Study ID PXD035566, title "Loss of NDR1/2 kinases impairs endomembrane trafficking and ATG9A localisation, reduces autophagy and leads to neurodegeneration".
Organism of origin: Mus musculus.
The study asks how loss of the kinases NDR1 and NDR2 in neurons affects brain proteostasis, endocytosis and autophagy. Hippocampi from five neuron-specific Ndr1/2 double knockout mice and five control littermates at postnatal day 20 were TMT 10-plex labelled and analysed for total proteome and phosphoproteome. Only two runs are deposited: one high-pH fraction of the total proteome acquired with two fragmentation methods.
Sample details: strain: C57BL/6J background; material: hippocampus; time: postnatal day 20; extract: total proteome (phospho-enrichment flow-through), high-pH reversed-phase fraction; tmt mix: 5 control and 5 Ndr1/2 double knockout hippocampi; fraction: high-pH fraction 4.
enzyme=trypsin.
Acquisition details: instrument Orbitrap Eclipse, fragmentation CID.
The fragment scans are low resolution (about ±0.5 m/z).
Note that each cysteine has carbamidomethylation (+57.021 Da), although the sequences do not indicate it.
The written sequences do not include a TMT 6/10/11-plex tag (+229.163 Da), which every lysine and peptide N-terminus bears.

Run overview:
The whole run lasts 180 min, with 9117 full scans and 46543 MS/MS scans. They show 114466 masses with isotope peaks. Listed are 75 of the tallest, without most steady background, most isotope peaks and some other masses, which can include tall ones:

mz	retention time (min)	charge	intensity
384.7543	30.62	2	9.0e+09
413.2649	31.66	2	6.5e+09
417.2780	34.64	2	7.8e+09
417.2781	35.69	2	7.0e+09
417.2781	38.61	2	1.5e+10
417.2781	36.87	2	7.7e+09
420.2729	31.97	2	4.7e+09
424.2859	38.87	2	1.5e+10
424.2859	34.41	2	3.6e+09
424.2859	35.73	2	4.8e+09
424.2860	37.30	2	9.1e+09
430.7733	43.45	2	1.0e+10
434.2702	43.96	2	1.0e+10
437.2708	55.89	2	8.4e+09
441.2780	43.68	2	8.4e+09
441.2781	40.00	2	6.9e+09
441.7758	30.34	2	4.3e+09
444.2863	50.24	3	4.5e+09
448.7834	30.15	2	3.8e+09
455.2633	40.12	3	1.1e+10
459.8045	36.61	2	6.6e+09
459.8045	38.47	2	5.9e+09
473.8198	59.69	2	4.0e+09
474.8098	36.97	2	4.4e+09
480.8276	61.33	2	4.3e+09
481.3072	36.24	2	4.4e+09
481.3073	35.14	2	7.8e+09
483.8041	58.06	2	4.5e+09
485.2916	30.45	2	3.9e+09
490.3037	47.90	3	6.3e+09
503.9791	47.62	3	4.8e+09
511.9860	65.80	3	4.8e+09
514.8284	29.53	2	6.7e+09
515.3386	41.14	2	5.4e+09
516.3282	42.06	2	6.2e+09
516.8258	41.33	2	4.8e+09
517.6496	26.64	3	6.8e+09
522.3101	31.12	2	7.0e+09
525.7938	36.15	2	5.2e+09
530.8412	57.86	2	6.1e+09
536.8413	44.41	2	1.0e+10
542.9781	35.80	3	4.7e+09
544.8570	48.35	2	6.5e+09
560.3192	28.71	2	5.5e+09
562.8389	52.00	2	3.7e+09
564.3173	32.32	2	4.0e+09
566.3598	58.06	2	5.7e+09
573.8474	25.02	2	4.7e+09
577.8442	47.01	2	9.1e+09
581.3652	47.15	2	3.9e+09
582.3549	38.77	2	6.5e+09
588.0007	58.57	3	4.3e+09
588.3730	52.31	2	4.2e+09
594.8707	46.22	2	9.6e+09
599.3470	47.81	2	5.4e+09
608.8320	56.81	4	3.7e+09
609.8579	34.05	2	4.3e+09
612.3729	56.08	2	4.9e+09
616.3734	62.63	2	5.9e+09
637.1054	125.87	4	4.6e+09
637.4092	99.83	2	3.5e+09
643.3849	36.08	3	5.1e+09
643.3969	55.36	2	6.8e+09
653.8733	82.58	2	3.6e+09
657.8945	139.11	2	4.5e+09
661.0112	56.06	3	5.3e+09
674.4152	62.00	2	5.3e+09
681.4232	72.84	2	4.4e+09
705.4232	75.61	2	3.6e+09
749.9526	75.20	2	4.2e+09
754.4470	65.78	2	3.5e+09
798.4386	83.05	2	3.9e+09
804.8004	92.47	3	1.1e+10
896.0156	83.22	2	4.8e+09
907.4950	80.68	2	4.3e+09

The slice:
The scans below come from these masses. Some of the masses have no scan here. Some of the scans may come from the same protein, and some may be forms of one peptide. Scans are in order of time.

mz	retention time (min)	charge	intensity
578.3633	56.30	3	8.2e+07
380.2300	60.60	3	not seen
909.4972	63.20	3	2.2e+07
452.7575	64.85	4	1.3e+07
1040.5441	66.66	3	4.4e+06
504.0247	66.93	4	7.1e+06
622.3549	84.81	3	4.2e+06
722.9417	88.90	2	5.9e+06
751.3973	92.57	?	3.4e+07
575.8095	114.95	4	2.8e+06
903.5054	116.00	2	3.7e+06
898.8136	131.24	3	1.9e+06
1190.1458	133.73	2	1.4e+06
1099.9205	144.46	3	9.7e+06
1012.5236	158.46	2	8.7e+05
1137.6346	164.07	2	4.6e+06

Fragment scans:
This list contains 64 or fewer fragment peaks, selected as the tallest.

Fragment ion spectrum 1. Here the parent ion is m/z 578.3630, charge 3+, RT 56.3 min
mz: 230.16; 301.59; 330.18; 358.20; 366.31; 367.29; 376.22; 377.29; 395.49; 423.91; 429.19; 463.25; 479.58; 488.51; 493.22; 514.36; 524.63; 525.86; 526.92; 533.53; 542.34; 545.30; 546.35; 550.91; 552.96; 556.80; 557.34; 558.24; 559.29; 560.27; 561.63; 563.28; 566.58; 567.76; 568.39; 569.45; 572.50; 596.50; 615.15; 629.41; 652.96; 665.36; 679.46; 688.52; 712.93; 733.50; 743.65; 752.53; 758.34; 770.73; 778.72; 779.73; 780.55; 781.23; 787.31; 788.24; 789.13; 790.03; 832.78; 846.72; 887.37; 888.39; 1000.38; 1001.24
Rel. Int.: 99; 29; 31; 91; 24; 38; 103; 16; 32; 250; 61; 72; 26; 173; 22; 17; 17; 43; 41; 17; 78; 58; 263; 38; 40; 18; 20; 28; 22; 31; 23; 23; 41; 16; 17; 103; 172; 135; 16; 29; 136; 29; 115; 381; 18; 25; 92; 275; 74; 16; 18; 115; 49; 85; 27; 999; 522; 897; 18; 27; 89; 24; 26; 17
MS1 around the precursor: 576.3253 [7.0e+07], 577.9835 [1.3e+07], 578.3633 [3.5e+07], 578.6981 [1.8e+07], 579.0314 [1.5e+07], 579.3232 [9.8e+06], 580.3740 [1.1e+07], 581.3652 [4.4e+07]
Candidates, best first:
* QALSEEIKK: 99%
Protein: Guanylate kinase (Guk1, Q64520)
Interpreted peaks: 376.22 (y1), 733.50 (y2), 367.29 (y2(2+)), 423.91 (y3(2+)), 488.51 (y4(2+)), 552.96 (y5(2+)), 596.50 (y6(2+)), 652.96 (y7(2+)), 688.52 (y8(2+)), 358.20 (b1), 429.19 (b2), 542.34 (b3), 629.41 (b4), 758.34 (b5), 887.37 (b6), 1000.38 (b7), 330.18 (a1), 679.46 (b8(2+) or y8-18(2+)), 572.50 (precursor-18(3+)), 377.29 (y1 13C), 888.39 (b6 13C), 1001.24 (b7 13C)

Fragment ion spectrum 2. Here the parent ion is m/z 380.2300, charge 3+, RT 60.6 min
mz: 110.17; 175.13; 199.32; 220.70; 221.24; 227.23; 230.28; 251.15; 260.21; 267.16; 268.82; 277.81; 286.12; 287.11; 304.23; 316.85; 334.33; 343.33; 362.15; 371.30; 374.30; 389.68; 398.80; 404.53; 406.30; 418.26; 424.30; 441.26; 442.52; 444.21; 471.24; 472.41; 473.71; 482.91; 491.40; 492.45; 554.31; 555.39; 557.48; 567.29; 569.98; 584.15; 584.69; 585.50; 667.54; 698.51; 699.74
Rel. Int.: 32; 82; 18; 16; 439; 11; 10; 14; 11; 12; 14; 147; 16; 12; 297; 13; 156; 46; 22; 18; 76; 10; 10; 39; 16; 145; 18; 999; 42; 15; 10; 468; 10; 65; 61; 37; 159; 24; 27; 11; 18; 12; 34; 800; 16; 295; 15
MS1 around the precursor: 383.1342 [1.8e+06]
Candidates, best first:
* LELLHER: 99%
Protein: Girdin (Ccdc88a, Q5SNZ0)
Interpreted peaks: 175.13 (y1), 304.23 (y2), 441.26 (y3), 221.24 (y3(2+)), 554.31 (y4), 277.81 (y4(2+)), 334.33 (y5(2+)), 343.33 (b1), 472.41 (b2), 585.50 (b3), 698.51 (b4), 418.26 (b5(2+)), 482.91 (b6(2+)), 557.48 (a3), 374.30 (precursor-18(3+)), 110.17 (immonium H), 555.39 (y4 13C)

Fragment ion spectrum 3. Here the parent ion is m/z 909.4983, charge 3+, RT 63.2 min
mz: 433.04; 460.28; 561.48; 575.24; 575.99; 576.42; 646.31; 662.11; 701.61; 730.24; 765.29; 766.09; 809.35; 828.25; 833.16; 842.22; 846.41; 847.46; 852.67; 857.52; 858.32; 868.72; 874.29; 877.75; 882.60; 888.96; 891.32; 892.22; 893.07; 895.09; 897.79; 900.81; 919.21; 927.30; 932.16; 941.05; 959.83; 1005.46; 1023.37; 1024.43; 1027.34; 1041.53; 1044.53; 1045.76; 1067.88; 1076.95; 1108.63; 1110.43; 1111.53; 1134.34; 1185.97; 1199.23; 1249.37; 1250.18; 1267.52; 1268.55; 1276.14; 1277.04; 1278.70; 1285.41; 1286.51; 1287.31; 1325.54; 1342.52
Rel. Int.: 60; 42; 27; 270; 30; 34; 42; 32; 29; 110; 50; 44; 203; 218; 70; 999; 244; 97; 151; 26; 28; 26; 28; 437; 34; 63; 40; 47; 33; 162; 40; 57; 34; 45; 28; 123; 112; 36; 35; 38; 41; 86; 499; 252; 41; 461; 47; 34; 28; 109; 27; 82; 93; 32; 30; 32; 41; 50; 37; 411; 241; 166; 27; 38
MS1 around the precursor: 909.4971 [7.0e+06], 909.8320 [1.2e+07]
Candidates, best first:
* TEDAYTISSAGKPTPSTQGK: 99%
Protein: Girdin (Ccdc88a, Q5SNZ0)
Interpreted peaks: 846.41 (y6), 1044.53 (y8), 730.24 (y10(2+)), 852.67 (y13(2+)), 959.83 (y15(2+)), 1041.53 (y16(2+)), 1076.95 (y17(2+)), 1134.34 (y18(2+)), 460.28 (b2), 575.24 (b3), 646.31 (b4), 809.35 (b5), 1023.37 (b7), 1110.43 (b8), 1268.55 (b10), 1325.54 (b11), 842.22 (b12(2+)), 941.05 (b14(2+)), 1005.46 (b7-18), 847.46 (y6 13C), 1111.53 (b8 13C)

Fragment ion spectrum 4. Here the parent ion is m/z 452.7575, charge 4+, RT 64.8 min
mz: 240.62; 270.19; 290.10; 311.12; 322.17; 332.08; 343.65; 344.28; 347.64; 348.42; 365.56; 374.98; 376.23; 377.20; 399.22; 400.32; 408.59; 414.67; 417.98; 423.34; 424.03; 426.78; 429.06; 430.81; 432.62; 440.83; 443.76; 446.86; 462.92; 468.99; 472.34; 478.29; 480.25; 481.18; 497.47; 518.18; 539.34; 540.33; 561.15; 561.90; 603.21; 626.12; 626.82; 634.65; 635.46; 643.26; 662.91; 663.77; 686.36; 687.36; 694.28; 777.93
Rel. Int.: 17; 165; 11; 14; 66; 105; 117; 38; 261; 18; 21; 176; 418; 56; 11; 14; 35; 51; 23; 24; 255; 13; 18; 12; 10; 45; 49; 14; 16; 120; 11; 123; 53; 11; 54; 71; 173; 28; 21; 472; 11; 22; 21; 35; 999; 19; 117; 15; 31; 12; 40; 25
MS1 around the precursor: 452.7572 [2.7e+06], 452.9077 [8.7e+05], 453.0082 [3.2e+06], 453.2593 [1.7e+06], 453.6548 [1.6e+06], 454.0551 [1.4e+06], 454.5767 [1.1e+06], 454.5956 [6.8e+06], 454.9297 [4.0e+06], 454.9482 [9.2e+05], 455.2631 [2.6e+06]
Candidates, best first:
* ERLHDIEFYK: 98%
Protein: Girdin (Ccdc88a, Q5SNZ0)
Interpreted peaks: 376.23 (y1), 539.34 (y2), 270.19 (y2(2+)), 686.36 (y3), 343.65 (y3(2+)), 440.83 (b5(2+)), 332.08 (b6(3+)), 561.90 (b7(2+)), 374.98 (b7(3+)), 635.46 (b8(2+)), 424.03 (b8(3+)), 377.20 (y1 13C), 540.33 (y2 13C), 687.36 (y3 13C)

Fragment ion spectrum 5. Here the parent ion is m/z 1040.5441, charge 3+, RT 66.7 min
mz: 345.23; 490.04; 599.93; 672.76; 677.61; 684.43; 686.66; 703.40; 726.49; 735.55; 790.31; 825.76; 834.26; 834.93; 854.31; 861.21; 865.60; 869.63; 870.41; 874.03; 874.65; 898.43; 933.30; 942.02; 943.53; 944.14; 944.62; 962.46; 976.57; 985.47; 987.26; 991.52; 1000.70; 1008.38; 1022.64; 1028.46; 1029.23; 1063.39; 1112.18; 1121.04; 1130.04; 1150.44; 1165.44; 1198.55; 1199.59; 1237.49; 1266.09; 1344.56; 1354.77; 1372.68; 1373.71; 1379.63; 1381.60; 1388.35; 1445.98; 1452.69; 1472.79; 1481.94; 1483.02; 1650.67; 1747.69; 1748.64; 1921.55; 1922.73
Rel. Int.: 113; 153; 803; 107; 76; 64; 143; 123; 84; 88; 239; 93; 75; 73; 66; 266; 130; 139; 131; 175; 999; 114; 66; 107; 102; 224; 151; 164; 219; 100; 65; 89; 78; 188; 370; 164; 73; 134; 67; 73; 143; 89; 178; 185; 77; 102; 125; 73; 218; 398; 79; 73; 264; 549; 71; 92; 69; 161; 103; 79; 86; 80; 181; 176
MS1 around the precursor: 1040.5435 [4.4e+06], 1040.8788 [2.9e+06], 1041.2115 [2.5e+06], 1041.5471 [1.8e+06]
Candidates, best first:
* DSRLPVSVDSSPPTAGSSSTTASNVNK: 99%
Protein: Girdin (Ccdc88a, Q5SNZ0)
Interpreted peaks: 703.40 (y4), 790.31 (y5), 962.46 (y7), 1063.39 (y8), 1150.44 (y9), 1237.49 (y10), 1381.60 (y12), 1452.69 (y13), 1650.67 (y15), 1747.69 (y16), 874.65 (y16(2+)), 1112.18 (y21(2+)), 1388.35 (y26(2+)), 345.23 (b1), 1198.55 (b9), 599.93 (b9(2+)), 686.66 (b11(2+)), 735.55 (b12(2+)), 834.26 (b14(2+)), 898.43 (b16(2+)), 942.02 (b17(2+)), 985.47 (b18(2+)), 1130.04 (b21(2+)), 1165.44 (b22(2+)), 1266.09 (b24(2+)), 976.57 (b18-18(2+)), 1121.04 (b21-18(2+)), 1372.68 (b26(2+) or b11), 1199.59 (b9 13C), 1748.64 (y16 13C)

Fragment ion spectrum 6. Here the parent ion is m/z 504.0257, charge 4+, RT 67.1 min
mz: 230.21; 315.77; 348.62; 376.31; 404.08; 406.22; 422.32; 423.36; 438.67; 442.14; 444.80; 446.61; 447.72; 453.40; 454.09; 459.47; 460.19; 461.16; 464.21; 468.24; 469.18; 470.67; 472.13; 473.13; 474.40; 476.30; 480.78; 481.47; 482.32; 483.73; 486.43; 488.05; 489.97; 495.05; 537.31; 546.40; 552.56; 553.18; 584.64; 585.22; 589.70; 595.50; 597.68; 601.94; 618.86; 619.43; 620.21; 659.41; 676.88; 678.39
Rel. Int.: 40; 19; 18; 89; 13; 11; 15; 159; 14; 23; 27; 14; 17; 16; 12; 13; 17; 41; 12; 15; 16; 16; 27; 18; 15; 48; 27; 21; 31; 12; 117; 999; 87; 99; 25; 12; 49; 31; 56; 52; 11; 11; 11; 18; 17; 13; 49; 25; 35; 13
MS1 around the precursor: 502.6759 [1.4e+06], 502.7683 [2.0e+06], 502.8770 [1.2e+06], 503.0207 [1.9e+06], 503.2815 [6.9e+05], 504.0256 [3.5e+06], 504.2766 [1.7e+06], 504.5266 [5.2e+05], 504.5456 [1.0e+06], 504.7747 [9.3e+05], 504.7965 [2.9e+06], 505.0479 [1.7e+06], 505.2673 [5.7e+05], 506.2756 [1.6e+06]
Candidates, best first:
* M(ox)YRDELDALREK: 99%
Protein: Girdin (Ccdc88a, Q5SNZ0)
Interpreted peaks: 376.31 (y1), 423.36 (y5(2+)), 480.78 (y6(2+)), 537.31 (y7(2+)), 659.41 (y9(2+)), 620.21 (b8(2+)), 676.88 (b9(2+)), 486.43 (y10-17(3+) or y10-18(3+))

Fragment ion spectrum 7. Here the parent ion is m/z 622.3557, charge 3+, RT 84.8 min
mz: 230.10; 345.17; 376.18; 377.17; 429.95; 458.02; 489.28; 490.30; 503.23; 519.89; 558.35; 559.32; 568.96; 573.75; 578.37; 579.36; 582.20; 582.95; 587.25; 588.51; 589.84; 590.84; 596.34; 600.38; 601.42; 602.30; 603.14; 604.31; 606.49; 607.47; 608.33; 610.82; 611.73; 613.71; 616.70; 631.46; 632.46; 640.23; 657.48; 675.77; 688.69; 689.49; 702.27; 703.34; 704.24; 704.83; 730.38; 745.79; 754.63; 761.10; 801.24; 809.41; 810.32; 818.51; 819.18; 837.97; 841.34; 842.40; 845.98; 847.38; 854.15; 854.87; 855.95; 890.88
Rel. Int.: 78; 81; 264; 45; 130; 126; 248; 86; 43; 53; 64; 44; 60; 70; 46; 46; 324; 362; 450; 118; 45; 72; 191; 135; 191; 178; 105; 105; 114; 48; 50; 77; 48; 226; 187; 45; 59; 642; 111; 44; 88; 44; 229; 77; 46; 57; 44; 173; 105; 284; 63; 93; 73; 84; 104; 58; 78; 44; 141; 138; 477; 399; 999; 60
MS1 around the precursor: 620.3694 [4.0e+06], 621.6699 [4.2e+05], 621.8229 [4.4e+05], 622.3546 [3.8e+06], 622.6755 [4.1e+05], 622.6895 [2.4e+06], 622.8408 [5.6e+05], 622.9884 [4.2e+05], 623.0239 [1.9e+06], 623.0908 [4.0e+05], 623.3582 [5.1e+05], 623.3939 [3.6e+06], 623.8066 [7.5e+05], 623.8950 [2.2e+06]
Candidates, best first:
* DLEDRYNQLLK: 99%
Protein: Girdin (Ccdc88a, Q5SNZ0)
Interpreted peaks: 376.18 (y1), 489.28 (y2), 730.38 (y4), 582.20 (y7(2+)), 640.23 (y8(2+)), 761.10 (y10(2+)), 345.17 (b1), 587.25 (b3), 702.27 (b4), 429.95 (b5(2+)), 632.46 (b8(2+)), 688.69 (b9(2+)), 745.79 (b10(2+)), 841.34 (b5-17), 377.17 (y1 13C), 490.30 (y2 13C), 703.34 (b4 13C), 842.40 (b5-17 13C)

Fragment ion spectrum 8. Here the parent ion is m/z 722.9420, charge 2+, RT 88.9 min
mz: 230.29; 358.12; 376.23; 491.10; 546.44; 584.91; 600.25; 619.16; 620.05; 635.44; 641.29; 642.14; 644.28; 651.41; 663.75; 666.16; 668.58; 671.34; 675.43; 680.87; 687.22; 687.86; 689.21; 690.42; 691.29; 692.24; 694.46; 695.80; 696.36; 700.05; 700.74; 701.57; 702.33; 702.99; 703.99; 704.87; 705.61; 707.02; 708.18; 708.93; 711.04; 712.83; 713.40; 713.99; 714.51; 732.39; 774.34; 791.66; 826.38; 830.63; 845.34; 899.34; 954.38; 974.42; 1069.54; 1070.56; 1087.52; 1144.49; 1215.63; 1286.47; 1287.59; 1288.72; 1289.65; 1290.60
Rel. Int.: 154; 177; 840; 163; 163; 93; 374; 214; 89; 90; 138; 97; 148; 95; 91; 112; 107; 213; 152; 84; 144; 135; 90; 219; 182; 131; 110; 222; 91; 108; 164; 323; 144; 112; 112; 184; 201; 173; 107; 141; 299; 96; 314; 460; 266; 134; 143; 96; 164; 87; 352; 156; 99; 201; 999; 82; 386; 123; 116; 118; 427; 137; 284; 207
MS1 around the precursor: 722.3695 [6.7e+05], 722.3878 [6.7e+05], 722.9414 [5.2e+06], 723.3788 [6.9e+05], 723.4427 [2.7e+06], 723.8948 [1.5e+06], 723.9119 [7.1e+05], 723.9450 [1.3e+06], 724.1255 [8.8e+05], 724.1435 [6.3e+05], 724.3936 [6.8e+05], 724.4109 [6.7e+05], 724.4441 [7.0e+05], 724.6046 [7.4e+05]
Candidates, best first:
* QLEILQDK: 99%
Protein: Acid-sensing ion channel 1 (Asic1, Q6NXK8)
Interpreted peaks: 376.23 (y1), 491.10 (y2), 619.16 (y3), 732.39 (y4), 845.34 (y5), 974.42 (y6), 1087.52 (y7), 358.12 (b1), 600.25 (b3), 713.40 (b4), 826.38 (b5), 954.38 (b6), 1069.54 (b7), 696.36 (b4-17), 713.99 (precursor-18(2+)), 620.05 (y3 13C)

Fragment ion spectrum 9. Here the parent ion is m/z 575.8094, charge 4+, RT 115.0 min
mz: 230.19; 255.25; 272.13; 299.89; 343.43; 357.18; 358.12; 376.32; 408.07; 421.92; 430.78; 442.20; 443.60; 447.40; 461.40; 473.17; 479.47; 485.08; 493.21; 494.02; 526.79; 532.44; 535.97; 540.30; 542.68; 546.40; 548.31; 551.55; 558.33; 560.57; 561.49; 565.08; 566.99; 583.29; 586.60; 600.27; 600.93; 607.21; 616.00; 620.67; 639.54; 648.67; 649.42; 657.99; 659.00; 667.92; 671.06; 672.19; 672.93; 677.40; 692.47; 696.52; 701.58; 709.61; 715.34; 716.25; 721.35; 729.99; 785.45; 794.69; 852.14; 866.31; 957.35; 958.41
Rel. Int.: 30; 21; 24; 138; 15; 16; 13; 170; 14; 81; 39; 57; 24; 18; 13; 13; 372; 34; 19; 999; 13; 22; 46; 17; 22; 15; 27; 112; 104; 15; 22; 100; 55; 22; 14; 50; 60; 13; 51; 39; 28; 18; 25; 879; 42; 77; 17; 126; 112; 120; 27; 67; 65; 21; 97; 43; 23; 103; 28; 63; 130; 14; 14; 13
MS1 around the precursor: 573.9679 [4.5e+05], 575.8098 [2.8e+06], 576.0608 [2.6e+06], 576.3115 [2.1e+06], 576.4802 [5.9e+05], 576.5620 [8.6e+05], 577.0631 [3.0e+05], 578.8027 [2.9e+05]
Candidates, best first:
* RLTLEDLEDSWDRGIPR: 99%
Protein: Pre-mRNA-processing-splicing factor 8 (Prpf8, Q99PV0)
Interpreted peaks: 272.13 (y2), 442.20 (y4), 299.89 (y5(2+)), 494.02 (y8(2+)), 551.55 (y9(2+)), 616.00 (y10(2+)), 672.19 (y11(2+)), 729.99 (y12(2+)), 421.92 (b5(2+)), 479.47 (b6(2+)), 535.97 (b7(2+)), 657.99 (b9(2+)), 701.58 (b10(2+)), 852.14 (b12(2+)), 677.40 (b15(3+)), 583.29 (b3-17)

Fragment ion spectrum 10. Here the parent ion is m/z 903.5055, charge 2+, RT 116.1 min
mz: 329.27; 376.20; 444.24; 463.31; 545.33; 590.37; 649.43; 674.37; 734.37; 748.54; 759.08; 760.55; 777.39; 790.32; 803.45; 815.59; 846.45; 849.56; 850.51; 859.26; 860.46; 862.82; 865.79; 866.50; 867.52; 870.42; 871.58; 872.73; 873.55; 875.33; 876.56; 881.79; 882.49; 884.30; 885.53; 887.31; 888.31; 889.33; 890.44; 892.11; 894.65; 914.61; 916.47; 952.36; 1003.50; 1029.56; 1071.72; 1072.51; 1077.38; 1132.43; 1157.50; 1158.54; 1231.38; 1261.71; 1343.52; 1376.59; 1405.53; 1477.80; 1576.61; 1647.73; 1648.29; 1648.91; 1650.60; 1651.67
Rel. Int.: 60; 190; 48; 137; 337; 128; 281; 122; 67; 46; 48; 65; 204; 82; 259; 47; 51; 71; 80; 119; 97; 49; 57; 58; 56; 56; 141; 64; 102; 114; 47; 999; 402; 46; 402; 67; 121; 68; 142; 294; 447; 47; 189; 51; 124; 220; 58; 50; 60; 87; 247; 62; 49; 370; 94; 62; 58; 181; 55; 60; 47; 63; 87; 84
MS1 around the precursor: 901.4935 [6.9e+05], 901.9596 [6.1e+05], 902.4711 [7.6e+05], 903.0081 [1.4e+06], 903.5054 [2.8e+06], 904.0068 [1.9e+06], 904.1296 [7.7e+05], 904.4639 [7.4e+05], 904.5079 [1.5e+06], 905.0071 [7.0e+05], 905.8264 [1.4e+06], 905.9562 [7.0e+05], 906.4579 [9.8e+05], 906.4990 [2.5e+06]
Candidates, best first:
* VTDEELLQWSK: 99%
Protein: Coiled-coil domain-containing protein 85A (Ccdc85a, Q5SP85)
Interpreted peaks: 376.20 (y1), 463.31 (y2), 649.43 (y3), 777.39 (y4), 890.44 (y5), 1003.50 (y6), 1261.71 (y8), 1376.59 (y9), 1477.80 (y10), 329.27 (b1), 545.33 (b3), 674.37 (b4), 803.45 (b5), 916.47 (b6), 1029.56 (b7), 1157.50 (b8), 760.55 (y4-17), 873.55 (y5-17), 894.65 (precursor-18(2+)), 1158.54 (b8 13C)

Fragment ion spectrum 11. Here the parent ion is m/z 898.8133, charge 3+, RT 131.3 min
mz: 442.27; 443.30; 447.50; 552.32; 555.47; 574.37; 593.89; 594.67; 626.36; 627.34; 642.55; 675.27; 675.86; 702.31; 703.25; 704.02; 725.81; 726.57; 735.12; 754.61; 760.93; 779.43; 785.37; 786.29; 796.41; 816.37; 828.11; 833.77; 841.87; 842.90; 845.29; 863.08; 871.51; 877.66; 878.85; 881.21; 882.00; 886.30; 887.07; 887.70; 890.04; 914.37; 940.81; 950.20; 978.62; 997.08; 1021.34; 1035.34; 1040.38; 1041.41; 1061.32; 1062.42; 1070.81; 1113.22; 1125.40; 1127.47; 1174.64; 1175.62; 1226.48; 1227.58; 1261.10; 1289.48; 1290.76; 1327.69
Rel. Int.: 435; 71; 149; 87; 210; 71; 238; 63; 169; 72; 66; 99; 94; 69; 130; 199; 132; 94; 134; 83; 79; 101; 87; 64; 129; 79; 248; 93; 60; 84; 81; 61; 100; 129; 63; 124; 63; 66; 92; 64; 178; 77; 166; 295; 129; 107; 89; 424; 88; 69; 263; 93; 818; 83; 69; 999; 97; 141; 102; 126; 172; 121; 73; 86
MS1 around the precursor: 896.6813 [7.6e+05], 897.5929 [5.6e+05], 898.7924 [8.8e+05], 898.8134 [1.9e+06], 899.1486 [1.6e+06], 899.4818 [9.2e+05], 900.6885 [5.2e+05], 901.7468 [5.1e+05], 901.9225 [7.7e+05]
Candidates, best first:
* LELGHNPLTYTGEEDGLALPGLR: 99%
Protein: Chondroadherin-like protein (Chadl, E9Q7T7)
Interpreted peaks: 442.27 (y4), 555.47 (y5), 626.36 (y6), 1040.38 (y10), 1226.48 (y12), 1327.69 (y13), 642.55 (b4), 779.43 (b5), 447.50 (b6(2+)), 552.32 (b8(2+)), 735.12 (b11(2+)), 828.11 (b13(2+)), 978.62 (b16(2+)), 1035.34 (b17(2+)), 1070.81 (b18(2+)), 1127.47 (b19(2+)), 1175.62 (b20(2+)), 1261.10 (b22(2+)), 754.61 (b12-18(2+)), 796.41 (y8 or y15(2+)), 443.30 (y4 13C), 627.34 (y6 13C), 1041.41 (y10 13C)

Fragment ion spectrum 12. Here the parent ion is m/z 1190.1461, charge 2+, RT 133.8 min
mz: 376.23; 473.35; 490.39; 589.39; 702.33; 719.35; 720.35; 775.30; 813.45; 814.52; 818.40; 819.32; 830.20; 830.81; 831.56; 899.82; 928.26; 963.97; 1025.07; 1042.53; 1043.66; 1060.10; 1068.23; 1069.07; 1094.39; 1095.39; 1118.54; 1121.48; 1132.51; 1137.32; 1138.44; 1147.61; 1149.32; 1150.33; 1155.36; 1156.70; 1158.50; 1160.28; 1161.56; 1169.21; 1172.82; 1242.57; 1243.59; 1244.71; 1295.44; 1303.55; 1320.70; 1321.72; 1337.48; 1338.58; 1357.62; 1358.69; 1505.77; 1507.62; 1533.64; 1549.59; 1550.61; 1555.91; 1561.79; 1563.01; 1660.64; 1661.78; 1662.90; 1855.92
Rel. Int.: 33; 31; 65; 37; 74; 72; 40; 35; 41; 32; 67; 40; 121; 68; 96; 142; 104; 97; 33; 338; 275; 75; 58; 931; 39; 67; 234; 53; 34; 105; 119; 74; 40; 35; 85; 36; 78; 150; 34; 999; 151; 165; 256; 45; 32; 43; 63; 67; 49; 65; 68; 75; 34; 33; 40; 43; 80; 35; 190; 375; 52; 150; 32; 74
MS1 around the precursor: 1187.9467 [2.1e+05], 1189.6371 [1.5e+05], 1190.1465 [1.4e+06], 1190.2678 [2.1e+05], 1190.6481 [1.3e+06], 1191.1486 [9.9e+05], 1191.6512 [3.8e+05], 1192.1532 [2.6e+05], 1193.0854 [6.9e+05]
Candidates, best first: not identified

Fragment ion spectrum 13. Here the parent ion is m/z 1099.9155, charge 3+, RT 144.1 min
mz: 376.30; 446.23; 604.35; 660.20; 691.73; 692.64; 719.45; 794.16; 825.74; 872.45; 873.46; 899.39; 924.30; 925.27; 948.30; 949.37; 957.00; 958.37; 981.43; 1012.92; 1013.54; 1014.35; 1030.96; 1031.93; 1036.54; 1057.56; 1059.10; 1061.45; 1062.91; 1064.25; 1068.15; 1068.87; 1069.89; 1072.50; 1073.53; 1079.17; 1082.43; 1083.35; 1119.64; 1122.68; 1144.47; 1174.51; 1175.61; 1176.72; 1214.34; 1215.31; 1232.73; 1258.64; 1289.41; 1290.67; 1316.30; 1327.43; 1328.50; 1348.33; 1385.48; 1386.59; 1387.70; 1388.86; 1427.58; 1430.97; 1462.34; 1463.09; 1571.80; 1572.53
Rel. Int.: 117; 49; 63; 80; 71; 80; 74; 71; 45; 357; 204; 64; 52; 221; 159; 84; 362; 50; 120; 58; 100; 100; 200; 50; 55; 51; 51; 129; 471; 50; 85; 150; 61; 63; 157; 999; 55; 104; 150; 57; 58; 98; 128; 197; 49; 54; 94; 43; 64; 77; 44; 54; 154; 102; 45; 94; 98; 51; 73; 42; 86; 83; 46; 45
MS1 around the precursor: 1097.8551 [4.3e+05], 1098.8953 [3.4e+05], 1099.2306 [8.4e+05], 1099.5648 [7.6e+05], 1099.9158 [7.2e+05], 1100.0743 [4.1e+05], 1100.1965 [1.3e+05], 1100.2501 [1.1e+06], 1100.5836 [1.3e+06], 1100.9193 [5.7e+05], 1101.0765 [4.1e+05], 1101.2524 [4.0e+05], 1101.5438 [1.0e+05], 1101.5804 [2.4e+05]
Candidates, best first:
* TDM(ox)ESSKEPGLFDLVIINDDLDK: 99%
Protein: Guanylate kinase (Guk1, Q64520)
Interpreted peaks: 376.30 (y1), 604.35 (y3), 719.45 (y4), 948.30 (y6), 1061.45 (y7), 1174.51 (y8), 1386.59 (y10), 958.37 (y15(2+)), 446.23 (b2), 691.73 (b8(2+)), 1012.92 (b14(2+)), 1062.91 (b15(2+)), 1175.61 (b17(2+)), 1232.73 (b18(2+)), 872.45 (y13-18(2+)), 949.37 (y6 13C), 1387.70 (y10 13C)

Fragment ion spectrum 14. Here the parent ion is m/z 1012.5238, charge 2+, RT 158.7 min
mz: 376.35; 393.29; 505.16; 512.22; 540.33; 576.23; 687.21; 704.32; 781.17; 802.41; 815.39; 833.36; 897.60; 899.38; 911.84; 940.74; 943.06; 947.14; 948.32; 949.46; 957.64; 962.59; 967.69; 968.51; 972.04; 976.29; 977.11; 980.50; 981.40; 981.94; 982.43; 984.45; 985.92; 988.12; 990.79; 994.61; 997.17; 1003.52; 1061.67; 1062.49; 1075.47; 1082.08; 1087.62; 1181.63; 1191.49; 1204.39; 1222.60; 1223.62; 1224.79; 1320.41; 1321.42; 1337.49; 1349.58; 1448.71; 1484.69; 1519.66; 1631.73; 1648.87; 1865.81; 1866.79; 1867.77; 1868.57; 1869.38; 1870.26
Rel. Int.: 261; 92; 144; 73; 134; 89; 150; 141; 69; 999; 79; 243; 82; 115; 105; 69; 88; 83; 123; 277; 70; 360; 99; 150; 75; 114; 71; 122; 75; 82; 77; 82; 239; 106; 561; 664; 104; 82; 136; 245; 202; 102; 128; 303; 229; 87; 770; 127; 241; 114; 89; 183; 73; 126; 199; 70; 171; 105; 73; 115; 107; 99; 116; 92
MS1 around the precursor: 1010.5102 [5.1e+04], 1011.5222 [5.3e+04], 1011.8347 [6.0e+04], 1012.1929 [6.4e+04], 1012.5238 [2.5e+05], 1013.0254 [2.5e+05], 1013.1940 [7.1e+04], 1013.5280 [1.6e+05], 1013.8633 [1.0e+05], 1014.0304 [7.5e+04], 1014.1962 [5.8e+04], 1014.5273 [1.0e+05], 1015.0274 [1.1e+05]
Candidates, best first:
* YFFDFLEEQAEK: 99%
Protein: Plexin-D1 (Plxnd1, Q3UH93)
Interpreted peaks: 376.35 (y1), 505.16 (y2), 576.23 (y3), 704.32 (y4), 833.36 (y5), 962.59 (y6), 1075.47 (y7), 1222.60 (y8), 1337.49 (y9), 1484.69 (y10), 1631.73 (y11), 393.29 (b1), 540.33 (b2), 687.21 (b3), 802.41 (b4), 949.46 (b5), 1062.49 (b6), 1191.49 (b7), 1320.41 (b8), 1448.71 (b9), 1519.66 (b10), 1648.87 (b11), 815.39 (y5-18), 512.22 (a2), 1003.52 (precursor-18(2+)), 1223.62 (y8 13C), 1321.42 (b8 13C)

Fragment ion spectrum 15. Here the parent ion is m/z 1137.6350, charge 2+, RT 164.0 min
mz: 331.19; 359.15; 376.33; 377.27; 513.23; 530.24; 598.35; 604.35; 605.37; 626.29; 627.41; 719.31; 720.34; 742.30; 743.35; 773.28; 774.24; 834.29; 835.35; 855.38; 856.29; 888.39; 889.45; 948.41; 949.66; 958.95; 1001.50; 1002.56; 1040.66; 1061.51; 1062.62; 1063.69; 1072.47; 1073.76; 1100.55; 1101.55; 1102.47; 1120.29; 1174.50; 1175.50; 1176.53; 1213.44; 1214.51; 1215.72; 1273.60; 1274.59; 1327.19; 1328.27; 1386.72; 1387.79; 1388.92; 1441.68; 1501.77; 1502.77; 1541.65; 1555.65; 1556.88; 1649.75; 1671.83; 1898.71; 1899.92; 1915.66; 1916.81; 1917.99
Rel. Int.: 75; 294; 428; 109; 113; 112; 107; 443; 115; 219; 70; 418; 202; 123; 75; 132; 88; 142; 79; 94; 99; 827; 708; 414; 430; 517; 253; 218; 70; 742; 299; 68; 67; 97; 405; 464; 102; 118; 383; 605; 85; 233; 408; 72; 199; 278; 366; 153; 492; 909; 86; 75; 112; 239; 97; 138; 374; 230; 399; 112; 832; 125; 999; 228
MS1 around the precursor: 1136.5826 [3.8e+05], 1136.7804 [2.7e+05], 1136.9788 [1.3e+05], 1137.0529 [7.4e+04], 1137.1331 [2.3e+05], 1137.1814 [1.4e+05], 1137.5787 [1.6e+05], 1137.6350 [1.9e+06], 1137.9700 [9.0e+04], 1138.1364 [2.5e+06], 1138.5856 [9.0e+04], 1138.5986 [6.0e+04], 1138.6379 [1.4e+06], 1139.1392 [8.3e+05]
Against scan 13, this peptide measures about 1023.47 Da lighter. The peaks in common include that scan's y1, y3, y4, y6, y7, y8 and y10.
Candidates, best first:
* EPGLFDLVIINDDLDK: 99%
Protein: Guanylate kinase (Guk1, Q64520)
Interpreted peaks: 376.33 (y1), 604.35 (y3), 719.31 (y4), 834.29 (y5), 948.41 (y6), 1061.51 (y7), 1174.50 (y8), 1273.60 (y9), 1386.72 (y10), 1501.77 (y11), 958.95 (y15(2+)), 359.15 (b1), 513.23 (b3), 626.29 (b4), 773.28 (b5), 888.39 (b6), 1001.50 (b7), 1100.55 (b8), 1555.65 (b12), 949.66 (y15-18(2+)), 331.19 (a1), 598.35 (a4), 1072.47 (a8), 377.27 (y1 13C), 605.37 (y3 13C), 627.41 (b4 13C), 720.34 (y4 13C), 835.35 (y5 13C), 1062.62 (y7 13C)

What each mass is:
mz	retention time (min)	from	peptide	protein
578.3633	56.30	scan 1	QALSEEIKK	Guk1
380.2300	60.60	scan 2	LELLHER	Ccdc88a
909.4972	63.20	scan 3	TEDAYTISSAGKPTPSTQGK	Ccdc88a
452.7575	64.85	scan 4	ERLHDIEFYK	Ccdc88a
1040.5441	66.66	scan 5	DSRLPVSVDSSPPTAGSSSTTASNVNK	Ccdc88a
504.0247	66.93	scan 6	M(ox)YRDELDALREK	Ccdc88a
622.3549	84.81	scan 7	DLEDRYNQLLK	Ccdc88a
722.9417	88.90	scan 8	QLEILQDK	Asic1
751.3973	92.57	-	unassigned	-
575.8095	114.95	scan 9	RLTLEDLEDSWDRGIPR	Prpf8
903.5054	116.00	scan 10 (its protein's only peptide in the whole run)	VTDEELLQWSK	Ccdc85a (rests on one peptide)
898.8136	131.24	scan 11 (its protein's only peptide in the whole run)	LELGHNPLTYTGEEDGLALPGLR	Chadl (rests on one peptide)
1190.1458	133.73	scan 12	unassigned	-
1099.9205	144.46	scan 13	TDM(ox)ESSKEPGLFDLVIINDDLDK	Guk1
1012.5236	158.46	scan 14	YFFDFLEEQAEK	Plxnd1
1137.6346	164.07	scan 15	EPGLFDLVIINDDLDK	Guk1

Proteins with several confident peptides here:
- Scans 1, 13 and 15: 3 peptides of Guanylate kinase (Guk1, Q64520). These scans cover residues 154-176 and 183-191 of its 198 residues.
- Scans 2, 3, 4, 5, 6 and 7: 6 peptides of Girdin (Ccdc88a, Q5SNZ0). These scans cover residues 307-318, 334-343, 1163-1169, 1197-1207, 1763-1782 and 1830-1856 of its 1873 residues.